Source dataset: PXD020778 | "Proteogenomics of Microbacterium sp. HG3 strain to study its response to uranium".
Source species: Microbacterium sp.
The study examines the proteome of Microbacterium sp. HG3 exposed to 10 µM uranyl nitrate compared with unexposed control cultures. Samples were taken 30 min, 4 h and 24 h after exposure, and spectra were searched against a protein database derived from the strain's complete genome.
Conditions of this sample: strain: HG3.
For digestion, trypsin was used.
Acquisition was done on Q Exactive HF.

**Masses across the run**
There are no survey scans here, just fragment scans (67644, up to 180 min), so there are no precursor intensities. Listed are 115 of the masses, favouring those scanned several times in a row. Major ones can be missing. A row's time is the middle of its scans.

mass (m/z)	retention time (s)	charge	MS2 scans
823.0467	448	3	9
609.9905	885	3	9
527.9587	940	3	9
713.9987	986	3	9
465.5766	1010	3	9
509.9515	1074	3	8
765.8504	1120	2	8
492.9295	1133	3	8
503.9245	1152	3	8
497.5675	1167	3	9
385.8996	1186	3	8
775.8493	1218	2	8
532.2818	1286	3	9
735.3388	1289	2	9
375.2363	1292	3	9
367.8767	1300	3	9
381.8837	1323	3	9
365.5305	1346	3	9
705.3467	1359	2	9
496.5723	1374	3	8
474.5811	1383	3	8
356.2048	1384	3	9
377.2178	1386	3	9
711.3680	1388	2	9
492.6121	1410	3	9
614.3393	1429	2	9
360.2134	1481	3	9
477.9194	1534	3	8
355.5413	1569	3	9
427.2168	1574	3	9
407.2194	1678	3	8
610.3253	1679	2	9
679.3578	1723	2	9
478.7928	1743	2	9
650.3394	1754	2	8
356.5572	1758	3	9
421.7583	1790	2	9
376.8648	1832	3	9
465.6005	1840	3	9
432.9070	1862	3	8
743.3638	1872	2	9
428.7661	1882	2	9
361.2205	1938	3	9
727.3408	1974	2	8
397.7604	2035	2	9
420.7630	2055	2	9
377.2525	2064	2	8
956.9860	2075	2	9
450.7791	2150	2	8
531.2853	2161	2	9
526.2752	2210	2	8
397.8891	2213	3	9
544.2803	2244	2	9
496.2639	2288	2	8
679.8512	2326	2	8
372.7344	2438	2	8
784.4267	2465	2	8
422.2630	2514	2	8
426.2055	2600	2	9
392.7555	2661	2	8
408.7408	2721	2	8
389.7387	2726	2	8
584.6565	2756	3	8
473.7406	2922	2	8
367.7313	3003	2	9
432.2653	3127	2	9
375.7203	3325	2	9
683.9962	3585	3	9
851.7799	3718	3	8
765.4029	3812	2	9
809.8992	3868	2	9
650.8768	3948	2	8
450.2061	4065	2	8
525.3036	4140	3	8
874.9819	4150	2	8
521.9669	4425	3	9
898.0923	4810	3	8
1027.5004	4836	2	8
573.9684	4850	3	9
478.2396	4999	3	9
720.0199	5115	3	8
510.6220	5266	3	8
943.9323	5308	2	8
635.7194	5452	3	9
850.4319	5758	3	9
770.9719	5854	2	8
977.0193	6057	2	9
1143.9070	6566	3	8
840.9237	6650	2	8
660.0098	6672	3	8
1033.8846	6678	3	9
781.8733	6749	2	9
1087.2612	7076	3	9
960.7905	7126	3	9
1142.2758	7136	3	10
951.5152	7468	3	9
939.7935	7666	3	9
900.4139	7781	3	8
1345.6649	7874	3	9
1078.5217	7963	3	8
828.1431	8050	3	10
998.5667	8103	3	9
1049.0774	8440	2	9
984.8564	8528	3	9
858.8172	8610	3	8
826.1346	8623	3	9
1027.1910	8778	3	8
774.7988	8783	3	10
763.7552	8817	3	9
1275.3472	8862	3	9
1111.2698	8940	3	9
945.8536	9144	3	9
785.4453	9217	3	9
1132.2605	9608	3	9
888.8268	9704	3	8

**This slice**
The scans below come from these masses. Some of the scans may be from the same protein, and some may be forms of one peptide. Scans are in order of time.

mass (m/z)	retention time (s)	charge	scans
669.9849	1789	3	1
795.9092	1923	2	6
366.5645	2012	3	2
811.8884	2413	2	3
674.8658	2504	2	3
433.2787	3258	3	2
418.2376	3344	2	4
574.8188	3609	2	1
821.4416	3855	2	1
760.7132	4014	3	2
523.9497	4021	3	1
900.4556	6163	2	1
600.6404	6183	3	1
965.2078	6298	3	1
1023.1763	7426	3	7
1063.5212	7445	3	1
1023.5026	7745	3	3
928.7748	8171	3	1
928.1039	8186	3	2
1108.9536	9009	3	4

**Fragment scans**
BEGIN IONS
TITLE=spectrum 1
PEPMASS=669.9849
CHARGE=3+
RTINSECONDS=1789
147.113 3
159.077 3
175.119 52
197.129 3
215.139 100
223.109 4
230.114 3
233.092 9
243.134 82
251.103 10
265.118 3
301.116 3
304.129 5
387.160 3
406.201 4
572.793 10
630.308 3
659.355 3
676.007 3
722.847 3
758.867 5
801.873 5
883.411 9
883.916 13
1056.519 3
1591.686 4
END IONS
What each peak is:
- 159.077: SA internal
- 175.119: y1
- 215.139: a2
- 223.109: YS-28 internal
- 230.114: SAA internal
- 233.092: YS-18 internal
- 243.134: b2
- 251.103: YS internal
- 301.116: AND internal
- 387.160: y3-17
- 406.201: b3
- 572.793: y10^2+
- 630.308: y11^2+
- 659.355: y5
- 722.847: y13^2+
- 801.873: y15^2+
- 883.411: y16^2+
- 883.916: y16^2+ isotope
- 1056.519: y9-17
Interpretation: LEYSAANDAGEVEVRNDR
Est. probability: 90%

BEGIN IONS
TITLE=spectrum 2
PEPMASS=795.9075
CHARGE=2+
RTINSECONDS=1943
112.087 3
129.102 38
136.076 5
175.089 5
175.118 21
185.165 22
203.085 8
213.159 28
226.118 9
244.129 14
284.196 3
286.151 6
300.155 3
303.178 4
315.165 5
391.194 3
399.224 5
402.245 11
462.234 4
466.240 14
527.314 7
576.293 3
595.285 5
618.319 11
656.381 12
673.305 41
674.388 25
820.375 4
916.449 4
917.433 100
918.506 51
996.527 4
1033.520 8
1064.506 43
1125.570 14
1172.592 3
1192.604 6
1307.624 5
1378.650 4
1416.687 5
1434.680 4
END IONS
What each peak is:
- 112.087: imm R-17
- 136.076: imm Y
- 175.089: a2
- 175.118: y1
- 203.085: b2
- 286.151: y2-17
- 303.178: y2
- 466.240: y3
- 595.285: y4
- 673.305: b6
- 918.506: y7
- 996.527: b9
- 1033.520: y8
- 1125.570: b10
- 1172.592: y9-17
- 1416.687: b12
Interpretation: AMAQRDPLIEYQR
Est. probability: 99%

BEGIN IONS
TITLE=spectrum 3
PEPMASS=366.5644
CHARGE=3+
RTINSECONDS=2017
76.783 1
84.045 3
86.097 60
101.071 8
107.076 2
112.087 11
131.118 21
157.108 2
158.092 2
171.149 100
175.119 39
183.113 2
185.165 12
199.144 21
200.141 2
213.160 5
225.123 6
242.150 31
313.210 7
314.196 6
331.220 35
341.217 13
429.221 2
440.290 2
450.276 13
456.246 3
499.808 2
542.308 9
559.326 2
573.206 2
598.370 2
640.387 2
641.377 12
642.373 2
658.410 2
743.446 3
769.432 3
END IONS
What each peak is:
- 84.045: imm Q-17
- 86.097: imm L/I
- 101.071: imm Q
- 112.087: imm R-17
- 157.108: y1-18
- 158.092: y1-17
- 171.149: a2
- 175.119: y1
- 185.165: VL-28 internal
- 199.144: b2
- 213.160: VL internal
- 242.150: LQ internal
- 313.210: y2-18
- 314.196: y2-17
- 331.220: y2
- 341.217: VLQ internal
- 429.221: y3-17
- 440.290: b4
- 450.276: y7^2+
- 456.246: QVLD internal
- 499.808: y8^2+
- 542.308: y4-17
- 559.326: y4
- 640.387: y5-18
- 641.377: y5-17
- 769.432: y6-17
Interpretation: VVLQVLDRR
Est. probability: 99%

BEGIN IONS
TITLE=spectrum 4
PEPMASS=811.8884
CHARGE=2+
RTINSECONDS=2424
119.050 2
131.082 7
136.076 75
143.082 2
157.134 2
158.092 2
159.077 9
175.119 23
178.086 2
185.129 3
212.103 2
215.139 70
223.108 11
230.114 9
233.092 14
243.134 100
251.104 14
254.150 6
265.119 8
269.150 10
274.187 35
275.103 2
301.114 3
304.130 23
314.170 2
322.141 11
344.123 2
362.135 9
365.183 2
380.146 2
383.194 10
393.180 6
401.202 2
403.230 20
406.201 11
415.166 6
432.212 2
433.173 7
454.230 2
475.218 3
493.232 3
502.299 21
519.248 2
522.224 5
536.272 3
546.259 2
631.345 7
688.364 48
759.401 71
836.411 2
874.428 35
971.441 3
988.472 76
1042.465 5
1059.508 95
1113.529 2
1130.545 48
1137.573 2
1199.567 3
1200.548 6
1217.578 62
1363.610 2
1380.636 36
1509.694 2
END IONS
Compared with scan 1, the neutral mass is about 385.17 Da lighter. The peaks in common include that scan's b2, b3 and y1. Moved by the same mass: that scan's y5 to 274.187 (y2 here).
What each peak is:
- 131.082: SA-28 internal
- 136.076: imm Y
- 143.082: AA internal
- 158.092: y1-17
- 159.077: SA internal
- 175.119: y1
- 212.103: SAA-18 internal
- 215.139: a2
- 223.108: YS-28 internal
- 230.114: SAA internal
- 233.092: YS-18 internal
- 243.134: b2
- 251.104: YS internal
- 274.187: y2
- 301.114: AND internal
- 304.130: YSA-18 internal
- 322.141: YSA internal
- 362.135: EYS-18 internal
- 380.146: EYS internal
- 393.180: YSAA internal
- 403.230: y3
- 406.201: b3
- 475.218: b4-18
- 493.232: b4
- 502.299: y4
- 546.259: b5-18
- 631.345: y5
- 688.364: y6
- 759.401: y7
- 874.428: y8
- 971.441: y9-17
- 988.472: y9
- 1059.508: y10
- 1113.529: y11-17
- 1130.545: y11
- 1199.567: y12-18
- 1200.548: y12-17
- 1217.578: y12
- 1363.610: y13-17
- 1380.636: y13
- 1509.694: y14
Interpretation: LEYSAANDAGEVEVR
Est. probability: 99%

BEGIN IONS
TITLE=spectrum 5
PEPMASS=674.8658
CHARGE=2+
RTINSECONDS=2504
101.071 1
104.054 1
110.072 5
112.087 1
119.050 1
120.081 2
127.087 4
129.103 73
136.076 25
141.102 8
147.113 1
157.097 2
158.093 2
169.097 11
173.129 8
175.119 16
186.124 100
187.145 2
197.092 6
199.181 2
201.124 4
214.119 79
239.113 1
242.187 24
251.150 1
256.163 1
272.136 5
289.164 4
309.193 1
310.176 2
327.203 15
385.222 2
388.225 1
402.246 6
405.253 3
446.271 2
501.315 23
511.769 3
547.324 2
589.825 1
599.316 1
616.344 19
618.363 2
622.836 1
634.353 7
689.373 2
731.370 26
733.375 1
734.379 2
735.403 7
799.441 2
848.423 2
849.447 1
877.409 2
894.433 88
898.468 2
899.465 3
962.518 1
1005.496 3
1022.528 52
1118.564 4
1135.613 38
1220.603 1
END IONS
What each peak is:
- 112.087: imm R-17
- 136.076: imm Y
- 158.093: y1-17
- 175.119: y1
- 186.124: a2
- 197.092: b2-17
- 214.119: b2
- 242.187: LK internal
- 272.136: y2-17
- 289.164: y2
- 309.193: b3-18
- 310.176: b3-17
- 327.203: b3
- 385.222: y3-17
- 402.246: y3
- 405.253: LKY internal
- 501.315: y4
- 511.769: y8^2+
- 599.316: y5-17
- 616.344: y5
- 618.363: b5
- 731.370: y6
- 848.423: b7
- 877.409: y7-17
- 894.433: y7
- 1005.496: y8-17
- 1022.528: y8
- 1135.613: y9
Interpretation: NVLKYDDVLNR
Est. probability: 99%

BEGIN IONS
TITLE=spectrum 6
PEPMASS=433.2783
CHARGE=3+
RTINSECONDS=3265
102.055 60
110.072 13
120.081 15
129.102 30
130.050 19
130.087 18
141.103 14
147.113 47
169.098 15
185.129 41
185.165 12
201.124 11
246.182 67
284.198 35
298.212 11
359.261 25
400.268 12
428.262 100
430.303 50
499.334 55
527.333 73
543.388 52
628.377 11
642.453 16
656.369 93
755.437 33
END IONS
What each peak is:
- 102.055: imm E
- 129.102: y1-18
- 130.087: y1-17
- 147.113: y1
- 185.129: IA internal
- 246.182: y2
- 284.198: VIA internal
- 298.212: IAI internal
- 359.261: y3
- 400.268: a4
- 428.262: b4
- 430.303: y4
- 499.334: a5
- 527.333: b5
- 543.388: y5
- 628.377: a6
- 642.453: y6
- 656.369: b6
- 755.437: b7
Interpretation: RLTGVEVIAIVK
Est. probability: 99%

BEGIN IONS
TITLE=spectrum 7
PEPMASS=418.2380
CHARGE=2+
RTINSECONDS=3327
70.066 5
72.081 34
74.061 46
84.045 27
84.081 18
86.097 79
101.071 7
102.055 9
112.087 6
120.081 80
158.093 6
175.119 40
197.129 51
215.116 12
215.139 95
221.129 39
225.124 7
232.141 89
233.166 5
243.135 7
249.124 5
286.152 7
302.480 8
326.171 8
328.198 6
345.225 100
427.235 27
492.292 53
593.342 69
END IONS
What each peak is:
- 74.061: imm T
- 84.045: imm E-18
- 86.097: imm L/I
- 102.055: a1
- 112.087: imm R-17
- 120.081: imm F
- 158.093: y1-17
- 175.119: y1
- 215.116: y2-17
- 215.139: a2
- 221.129: TF-28 internal
- 225.124: b2-18
- 232.141: y2
- 243.135: b2
- 249.124: TF internal
- 326.171: b3-18
- 328.198: y3-17
- 345.225: y3
- 492.292: y4
- 593.342: y5
Interpretation: ELTFLGR
Est. probability: 99%

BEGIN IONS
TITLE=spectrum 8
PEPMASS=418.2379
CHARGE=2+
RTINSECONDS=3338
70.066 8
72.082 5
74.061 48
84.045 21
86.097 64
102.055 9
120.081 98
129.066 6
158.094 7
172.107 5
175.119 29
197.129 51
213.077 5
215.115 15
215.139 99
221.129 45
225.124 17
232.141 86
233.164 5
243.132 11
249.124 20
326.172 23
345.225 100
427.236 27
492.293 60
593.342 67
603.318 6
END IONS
The same precursor as scan 7 and at about the same time. Shared peaks include scan 7's b2, y1, y2, y3, y4 and y5.
What each peak is:
- 74.061: imm T
- 84.045: imm E-18
- 86.097: imm L/I
- 102.055: a1
- 120.081: imm F
- 158.094: y1-17
- 175.119: y1
- 215.115: y2-17
- 215.139: a2
- 221.129: TF-28 internal
- 225.124: b2-18
- 232.141: y2
- 243.132: b2
- 249.124: TF internal
- 326.172: b3-18
- 345.225: y3
- 492.293: y4
- 593.342: y5
Interpretation: ELTFLGR
Est. probability: 99%

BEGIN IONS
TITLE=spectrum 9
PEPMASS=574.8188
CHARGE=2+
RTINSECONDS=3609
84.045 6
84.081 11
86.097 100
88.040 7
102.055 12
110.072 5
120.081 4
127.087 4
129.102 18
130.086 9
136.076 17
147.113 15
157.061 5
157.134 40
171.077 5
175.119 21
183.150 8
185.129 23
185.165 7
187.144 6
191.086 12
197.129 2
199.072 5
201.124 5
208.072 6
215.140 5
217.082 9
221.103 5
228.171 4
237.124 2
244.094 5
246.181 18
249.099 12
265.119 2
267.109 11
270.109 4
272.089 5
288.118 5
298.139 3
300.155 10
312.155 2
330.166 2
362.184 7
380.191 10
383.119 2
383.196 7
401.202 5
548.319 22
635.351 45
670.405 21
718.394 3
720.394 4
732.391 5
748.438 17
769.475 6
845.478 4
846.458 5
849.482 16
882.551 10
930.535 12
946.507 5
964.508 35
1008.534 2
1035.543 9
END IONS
What each peak is:
- 86.097: imm L/I
- 88.040: imm D
- 136.076: imm Y
- 157.134: a2
- 175.119: y1
- 185.129: b2
- 187.144: TL-28 internal
- 197.129: TL-18 internal
- 199.072: DT-18 internal
- 201.124: LS internal
- 215.140: TL internal
- 217.082: DT internal
- 270.109: ADT-18 internal
- 288.118: ADT internal
- 300.155: b3
- 312.155: DTL-18 internal
- 330.166: DTL internal
- 383.196: b4-18
- 401.202: b4
- 548.319: y4
- 635.351: y5
- 748.438: y6
- 849.482: y7
- 946.507: y8-18
- 964.508: y8
- 1035.543: y9
Interpretation: LADTLSPYLR
Est. probability: 99%
Probable co-eluting peptide: EHLVPWVLR (2+), giving b2 267.109, b3 380.191, y5 670.405, y6 769.475, y7 882.551

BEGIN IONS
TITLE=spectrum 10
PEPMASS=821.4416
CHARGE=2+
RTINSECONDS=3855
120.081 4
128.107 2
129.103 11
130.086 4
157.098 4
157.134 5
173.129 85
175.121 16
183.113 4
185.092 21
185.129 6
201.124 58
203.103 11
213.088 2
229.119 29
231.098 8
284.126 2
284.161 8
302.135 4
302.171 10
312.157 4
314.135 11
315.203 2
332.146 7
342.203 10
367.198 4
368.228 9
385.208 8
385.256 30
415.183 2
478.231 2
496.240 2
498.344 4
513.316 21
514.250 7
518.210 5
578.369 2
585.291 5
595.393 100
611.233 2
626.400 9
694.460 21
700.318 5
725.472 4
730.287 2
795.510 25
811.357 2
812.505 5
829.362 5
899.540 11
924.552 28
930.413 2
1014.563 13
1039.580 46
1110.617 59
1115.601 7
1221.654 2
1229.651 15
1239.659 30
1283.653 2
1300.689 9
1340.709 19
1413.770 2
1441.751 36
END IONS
What each peak is:
- 173.129: a2
- 175.121: y1
- 183.113: b2-18
- 185.092: TT-18 internal
- 201.124: b2
- 203.103: TT internal
- 213.088: TE-18 internal
- 231.098: TE internal
- 284.126: TEA-18 internal
- 284.161: b3-18
- 302.135: TEA internal
- 302.171: b3
- 314.135: TTE-18 internal
- 332.146: TTE internal
- 368.228: y3-17
- 385.208: b4-18
- 385.256: y3
- 498.344: y4
- 514.250: b5-18
- 578.369: y5-17
- 585.291: b6-18
- 595.393: y5
- 694.460: y6
- 700.318: b7-18
- 795.510: y7
- 829.362: b8-18
- 924.552: y8
- 930.413: b9-18
- 1039.580: y9
- 1110.617: y10
- 1221.654: y11-18
- 1239.659: y11
- 1340.709: y12
- 1441.751: y13
Interpretation: TVTTEADETVPLPLR
Est. probability: 99%

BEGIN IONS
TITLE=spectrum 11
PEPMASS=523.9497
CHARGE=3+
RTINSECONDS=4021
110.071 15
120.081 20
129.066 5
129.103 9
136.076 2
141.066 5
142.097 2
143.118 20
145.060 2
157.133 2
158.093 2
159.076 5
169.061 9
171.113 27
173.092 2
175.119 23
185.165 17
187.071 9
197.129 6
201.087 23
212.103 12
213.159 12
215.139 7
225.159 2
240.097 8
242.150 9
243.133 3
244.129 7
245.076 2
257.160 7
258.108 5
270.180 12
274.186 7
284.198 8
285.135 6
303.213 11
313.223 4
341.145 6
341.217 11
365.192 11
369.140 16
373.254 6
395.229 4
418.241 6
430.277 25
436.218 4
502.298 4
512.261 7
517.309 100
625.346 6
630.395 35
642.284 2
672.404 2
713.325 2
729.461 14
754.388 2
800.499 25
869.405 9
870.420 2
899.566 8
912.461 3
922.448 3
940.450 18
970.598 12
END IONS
What each peak is:
- 110.071: imm H
- 120.081: imm F
- 145.060: SG internal
- 158.093: y1-17
- 175.119: y1
- 215.139: IE-28 internal
- 243.133: IE internal
- 244.129: SGV internal
- 245.076: ED internal
- 257.160: y2-17
- 274.186: y2
- 285.135: HF internal
- 365.192: b3
- 373.254: y3
- 430.277: y4
- 512.261: b4
- 517.309: y5
- 625.346: b5
- 630.395: y6
- 754.388: b6
- 869.405: b7
- 912.461: a8
- 922.448: b8-18
- 940.450: b8
Interpretation: VQHFIEDAISGVVR
Est. probability: 99%
Probable co-eluting peptide: EGAEIVAVAVIVDRK (3+), giving b2 187.071, b3 258.108, y2 303.213, y3 418.241, y6 729.461, y7 800.499, y8 899.566, y9 970.598

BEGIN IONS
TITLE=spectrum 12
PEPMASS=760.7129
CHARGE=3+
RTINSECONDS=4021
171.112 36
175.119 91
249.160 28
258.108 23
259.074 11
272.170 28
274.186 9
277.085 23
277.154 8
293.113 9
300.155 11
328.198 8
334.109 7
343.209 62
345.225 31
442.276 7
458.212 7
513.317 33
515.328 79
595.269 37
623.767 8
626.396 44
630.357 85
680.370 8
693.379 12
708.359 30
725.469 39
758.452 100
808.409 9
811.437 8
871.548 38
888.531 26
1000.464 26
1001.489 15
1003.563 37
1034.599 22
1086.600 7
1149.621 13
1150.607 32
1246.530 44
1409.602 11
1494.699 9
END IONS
What each peak is:
- 171.112: GI internal
- 175.119: y1
- 249.160: LY-28 internal
- 277.154: LY internal
- 293.113: YE internal
- 328.198: y3-17
- 345.225: y3
- 458.212: b3
- 515.328: y5
- 595.269: b4
- 623.767: b9^2+
- 630.357: y6
- 708.359: b5
- 758.452: y7
- 1000.464: b7
- 1034.599: y9
- 1149.621: y10
- 1246.530: b9
- 1409.602: b10
Interpretation: WRDHLYEMDYLKDGIGLR
Est. probability: 99%

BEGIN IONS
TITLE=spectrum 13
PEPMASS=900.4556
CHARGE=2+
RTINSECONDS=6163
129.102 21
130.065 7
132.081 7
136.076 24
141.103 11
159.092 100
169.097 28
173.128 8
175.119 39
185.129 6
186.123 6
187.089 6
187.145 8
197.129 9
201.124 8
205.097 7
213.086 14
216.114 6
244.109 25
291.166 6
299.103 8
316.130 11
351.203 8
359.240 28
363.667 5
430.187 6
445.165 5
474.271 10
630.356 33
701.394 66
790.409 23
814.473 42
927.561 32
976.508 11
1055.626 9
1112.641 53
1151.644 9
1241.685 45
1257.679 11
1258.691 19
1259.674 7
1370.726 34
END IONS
What each peak is:
- 159.092: imm W
- 175.119: y1
- 185.129: IA internal
- 216.114: a2
- 244.109: b2
- 316.130: WE internal
- 359.240: y3
- 430.187: b3
- 474.271: y4
- 630.356: y6
- 701.394: y7
- 814.473: y8
- 927.561: y9
- 1055.626: y10
- 1112.641: y11
- 1241.685: y12
- 1370.726: y13
Interpretation: GWWEEGQLIAGVDAIR
Est. probability: 99%

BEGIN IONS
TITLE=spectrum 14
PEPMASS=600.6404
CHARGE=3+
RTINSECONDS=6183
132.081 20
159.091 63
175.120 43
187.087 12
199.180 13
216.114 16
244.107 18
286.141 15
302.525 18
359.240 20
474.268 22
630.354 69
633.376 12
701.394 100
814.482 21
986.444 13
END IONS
The same neutral mass as scan 13, at another charge and at about the same time. Shared peaks include scan 13's b2, y1, y3, y4, y6, y7 and y8.
What each peak is:
- 159.091: imm W
- 175.120: y1
- 216.114: a2
- 244.107: b2
- 286.141: VDA internal
- 359.240: y3
- 474.268: y4
- 630.354: y6
- 701.394: y7
- 814.482: y8
- 986.444: b8
Interpretation: GWWEEGQLIAGVDAIR
Est. probability: 90%

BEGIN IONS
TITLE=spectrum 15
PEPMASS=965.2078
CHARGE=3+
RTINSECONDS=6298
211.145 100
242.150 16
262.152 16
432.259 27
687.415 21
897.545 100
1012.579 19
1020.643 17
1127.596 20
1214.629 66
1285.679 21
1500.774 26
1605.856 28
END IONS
What each peak is:
- 211.145: LP internal
- 242.150: b2
- 262.152: y2
- 432.259: y4
- 687.415: y7
- 897.545: y9
- 1012.579: y10
- 1020.643: b9
- 1127.596: y11
- 1214.629: y12
- 1285.679: y13
- 1500.774: y15
Interpretation: LQKLDLPLVVATTTNASDDPIAALAVSR at M+1
Est. probability: 90%

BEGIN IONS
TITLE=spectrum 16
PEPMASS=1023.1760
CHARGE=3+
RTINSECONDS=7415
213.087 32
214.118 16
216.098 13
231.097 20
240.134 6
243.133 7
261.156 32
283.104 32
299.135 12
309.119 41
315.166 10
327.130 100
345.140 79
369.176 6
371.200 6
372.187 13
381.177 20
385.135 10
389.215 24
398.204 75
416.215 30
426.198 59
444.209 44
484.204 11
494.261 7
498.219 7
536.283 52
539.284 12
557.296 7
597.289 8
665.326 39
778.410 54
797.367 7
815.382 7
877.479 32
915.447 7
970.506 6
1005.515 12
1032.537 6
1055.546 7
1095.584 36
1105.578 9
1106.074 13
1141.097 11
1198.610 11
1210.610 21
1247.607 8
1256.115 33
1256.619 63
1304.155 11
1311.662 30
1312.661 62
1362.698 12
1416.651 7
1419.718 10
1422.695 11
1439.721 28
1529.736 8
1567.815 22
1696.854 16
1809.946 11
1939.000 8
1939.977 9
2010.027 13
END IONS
What each peak is:
- 213.087: b2-18
- 214.118: NV internal
- 216.098: TN internal
- 231.097: b2
- 243.133: EL internal
- 261.156: y3
- 315.166: TNV internal
- 327.130: b3-18
- 345.140: b3
- 372.187: y4-17
- 389.215: y4
- 416.215: a4
- 426.198: b4-18
- 444.209: b4
- 536.283: y5
- 539.284: b5-18
- 557.296: b5
- 665.326: y6
- 778.410: y7
- 877.479: y8
- 1005.515: y18^2+
- 1095.584: y10
- 1105.578: y20^2+
- 1106.074: y20^2+ isotope
- 1141.097: y21^2+
- 1198.610: y22^2+
- 1210.610: y11
- 1247.607: y23-17^2+
- 1256.115: y23^2+
- 1256.619: y23^2+ isotope
- 1304.155: y24-17^2+
- 1311.662: y12
- 1312.661: y24^2+
- 1422.695: y13-17
- 1439.721: y13
- 1567.815: y14
- 1696.854: y15
- 1809.946: y16
- 1939.000: y17
- 2010.027: y18
Interpretation: ETNVLDDATVAELEKQTDAFVLEFQGGK
Est. probability: 99%

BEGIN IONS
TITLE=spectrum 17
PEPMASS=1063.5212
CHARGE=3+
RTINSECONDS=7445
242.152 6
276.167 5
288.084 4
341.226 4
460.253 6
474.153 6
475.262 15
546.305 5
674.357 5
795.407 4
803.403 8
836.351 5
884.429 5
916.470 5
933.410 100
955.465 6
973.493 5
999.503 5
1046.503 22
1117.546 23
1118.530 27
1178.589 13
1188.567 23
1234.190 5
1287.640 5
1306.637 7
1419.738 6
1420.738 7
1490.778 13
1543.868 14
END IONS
What each peak is: none
Interpretation: none found

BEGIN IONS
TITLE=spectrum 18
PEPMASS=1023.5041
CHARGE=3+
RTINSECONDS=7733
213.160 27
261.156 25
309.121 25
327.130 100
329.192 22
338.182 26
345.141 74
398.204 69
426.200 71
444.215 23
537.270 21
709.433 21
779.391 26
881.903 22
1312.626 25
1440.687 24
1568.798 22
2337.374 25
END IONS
Relative to scan 16, this peptide measures about 0.98 Da heavier. The peaks in common include scan 16's b3, b4 and y3. Shifted by that mass: scan 16's y5 to 537.270, y7 to 779.391, y12 to 1312.626, y13 to 1440.687, y14 to 1568.798.
What each peak is:
- 213.160: VL internal
- 261.156: y3
- 327.130: b3-18
- 345.141: b3
- 426.200: b4-18
- 444.215: b4
- 537.270: y5
- 779.391: y7
- 1312.626: y12
- 1440.687: y13
- 1568.798: y14
Interpretation: ETNVLDDATVAELEKQTDAFVLEFQ[+0.9840]GGK
Est. probability: 90%

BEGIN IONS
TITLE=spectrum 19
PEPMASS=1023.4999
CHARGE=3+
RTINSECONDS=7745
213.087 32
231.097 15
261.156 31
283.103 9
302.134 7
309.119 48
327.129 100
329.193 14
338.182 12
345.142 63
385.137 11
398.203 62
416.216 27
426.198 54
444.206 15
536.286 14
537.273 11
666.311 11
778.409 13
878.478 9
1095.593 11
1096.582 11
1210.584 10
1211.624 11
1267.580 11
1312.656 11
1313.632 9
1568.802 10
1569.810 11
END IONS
What each peak is:
- 213.087: b2-18
- 231.097: b2
- 261.156: y3
- 327.129: b3-18
- 345.142: b3
- 416.216: a4
- 426.198: b4-18
- 444.206: b4
- 536.286: y5
- 778.409: y7
- 1095.593: y10
- 1568.802: y14
- 1569.810: y14 isotope
Interpretation: ETNVLDDATVAELEKQ[+0.9840]TDAFVLEFQGGK
Est. probability: 45%
Could also be: ETNVLDDATVAELEKQTDAFVLEFQGGK at M+1 25%; ETNVLDDATVAELEKQTDAFVLEFQ[+0.9840]GGK 5%

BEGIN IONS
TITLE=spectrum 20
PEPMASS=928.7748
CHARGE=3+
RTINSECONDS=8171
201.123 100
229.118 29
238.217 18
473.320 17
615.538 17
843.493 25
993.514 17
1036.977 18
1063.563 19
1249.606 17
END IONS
What each peak is:
- 201.123: a2
- 229.118: b2
- 473.320: y4
- 1063.563: y10
- 1249.606: y12
Interpretation: DLTSDVELLGETM[+15.9949]DDAAGEAFDKVAR
Est. probability: 60%

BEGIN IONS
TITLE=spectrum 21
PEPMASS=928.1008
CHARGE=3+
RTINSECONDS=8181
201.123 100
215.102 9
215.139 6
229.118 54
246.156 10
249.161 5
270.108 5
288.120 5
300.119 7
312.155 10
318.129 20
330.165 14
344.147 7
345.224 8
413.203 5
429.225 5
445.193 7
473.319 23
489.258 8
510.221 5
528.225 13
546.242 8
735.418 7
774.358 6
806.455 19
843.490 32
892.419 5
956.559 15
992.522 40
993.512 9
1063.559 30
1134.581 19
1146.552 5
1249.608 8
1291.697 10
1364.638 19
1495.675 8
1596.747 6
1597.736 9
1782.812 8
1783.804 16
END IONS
What each peak is:
- 201.123: a2
- 215.102: DV internal
- 215.139: LT internal
- 229.118: b2
- 246.156: y2
- 270.108: GET-18 internal
- 288.120: GET internal
- 300.119: TTD-18 internal
- 312.155: b3-18
- 318.129: TTD internal
- 330.165: b3
- 344.147: DVE internal
- 345.224: y3
- 413.203: b4-18
- 445.193: TDVE internal
- 473.319: y4
- 528.225: b5-18
- 546.242: b5
- 735.418: y6
- 774.358: b7
- 806.455: y7
- 992.522: y9
- 1063.559: y10
- 1134.581: y11
- 1249.608: y12
- 1364.638: y13
- 1495.675: y14
- 1596.747: y15
- 1782.812: y17
- 1783.804: y17 isotope
Interpretation: DLTTDVELLGETMDDAAGEAFDKVAR
Est. probability: 90%

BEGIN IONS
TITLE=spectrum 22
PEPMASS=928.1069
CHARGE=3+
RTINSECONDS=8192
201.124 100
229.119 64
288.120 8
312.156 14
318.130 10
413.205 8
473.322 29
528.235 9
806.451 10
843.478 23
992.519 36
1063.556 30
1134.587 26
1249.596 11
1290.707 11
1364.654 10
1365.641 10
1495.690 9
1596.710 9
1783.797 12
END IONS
The same precursor as scan 21 and at about the same time. Recurring here: scan 21's b2, y4, y7, y9, y10, y11, y13 and y14.
What each peak is:
- 201.124: a2
- 229.119: b2
- 288.120: GET internal
- 312.156: b3-18
- 318.130: TTD internal
- 413.205: b4-18
- 473.322: y4
- 528.235: b5-18
- 806.451: y7
- 992.519: y9
- 1063.556: y10
- 1134.587: y11
- 1364.654: y13
- 1495.690: y14
- 1596.710: y15
Interpretation: DLTTDVELLGETMDDAAGEAFDKVAR
Est. probability: 90%

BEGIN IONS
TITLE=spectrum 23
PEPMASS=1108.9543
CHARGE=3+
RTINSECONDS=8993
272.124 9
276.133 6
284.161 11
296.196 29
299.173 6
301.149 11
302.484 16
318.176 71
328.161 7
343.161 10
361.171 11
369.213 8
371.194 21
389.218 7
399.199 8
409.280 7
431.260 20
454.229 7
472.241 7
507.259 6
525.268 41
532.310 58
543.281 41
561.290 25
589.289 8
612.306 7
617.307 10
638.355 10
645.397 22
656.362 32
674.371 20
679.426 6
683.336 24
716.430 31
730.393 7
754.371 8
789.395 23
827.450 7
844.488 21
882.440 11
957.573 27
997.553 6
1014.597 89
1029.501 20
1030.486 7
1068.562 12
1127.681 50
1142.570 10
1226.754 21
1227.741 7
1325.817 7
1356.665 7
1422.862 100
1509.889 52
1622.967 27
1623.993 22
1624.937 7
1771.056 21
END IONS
What each peak is:
- 276.133: QF internal
- 284.161: SPV internal
- 296.196: PVV internal
- 299.173: GLQ internal
- 301.149: y3-17
- 318.176: y3
- 328.161: GAAQ internal
- 361.171: STTA internal
- 369.213: PTVA internal
- 371.194: b4-18
- 389.218: QFL internal
- 409.280: PVVL internal
- 431.260: y4
- 472.241: b5-18
- 532.310: y5
- 543.281: b6-18
- 561.290: b6
- 645.397: y6
- 656.362: b7-18
- 674.371: b7
- 716.430: y7
- 789.395: b8
- 827.450: y8-17
- 844.488: y8
- 957.573: y9
- 997.553: y10-17
- 1014.597: y10
- 1068.562: b11-18
- 1127.681: y11
- 1226.754: y12
- 1325.817: y13
- 1422.862: y14
- 1509.889: y15
- 1622.967: y16
Interpretation: TVSTTAIDPTVAAGAAQFLSPVVLGLQALTINGK
Est. probability: 99%

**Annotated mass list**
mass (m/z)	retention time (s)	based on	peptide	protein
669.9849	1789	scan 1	LEYSAANDAGEVEVRNDR	secA
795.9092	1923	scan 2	AMAQRDPLIEYQR	secA
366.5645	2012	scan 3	VVLQVLDRR	secA
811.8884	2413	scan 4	LEYSAANDAGEVEVR	secA
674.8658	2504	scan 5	NVLKYDDVLNR	secA
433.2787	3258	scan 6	RLTGVEVIAIVK	-
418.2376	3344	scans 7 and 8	ELTFLGR	-
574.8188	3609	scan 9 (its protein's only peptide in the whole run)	LADTLSPYLR	Spermatogenesis-associated protein 20-like TRX domain-containing protein (A0A4Y4B502) (rests on one peptide)
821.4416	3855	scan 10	TVTTEADETVPLPLR	-
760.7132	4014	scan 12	WRDHLYEMDYLKDGIGLR	secA
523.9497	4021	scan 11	VQHFIEDAISGVVR	secA
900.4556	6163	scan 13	GWWEEGQLIAGVDAIR	pip
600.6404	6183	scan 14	GWWEEGQLIAGVDAIR	pip
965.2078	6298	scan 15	LQKLDLPLVVATTTNASDDPIAALAVSR at M+1	-
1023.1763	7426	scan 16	ETNVLDDATVAELEKQTDAFVLEFQGGK	-
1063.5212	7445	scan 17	not assigned	-
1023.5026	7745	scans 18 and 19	ETNVLDDATVAELEKQTDAFVLEFQ[+0.9840]GGK	-
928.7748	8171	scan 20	DLTSDVELLGETM[+15.9949]DDAAGEAFDKVAR (uncertain)	a variant or close relative of tsaD, if the peptide is right
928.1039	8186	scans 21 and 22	DLTTDVELLGETMDDAAGEAFDKVAR	tsaD
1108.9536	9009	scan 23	TVSTTAIDPTVAAGAAQFLSPVVLGLQALTINGK	-

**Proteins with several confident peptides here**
- Scans 1, 2, 3, 4, 5, 11 and 12: 7 peptides of Protein translocase subunit SecA (secA, A0AAJ5V9M0, Microbacterium maritypicum). These scans cover residues 641-651, 673-686, 766-805 and 858-875 of its 933 residues.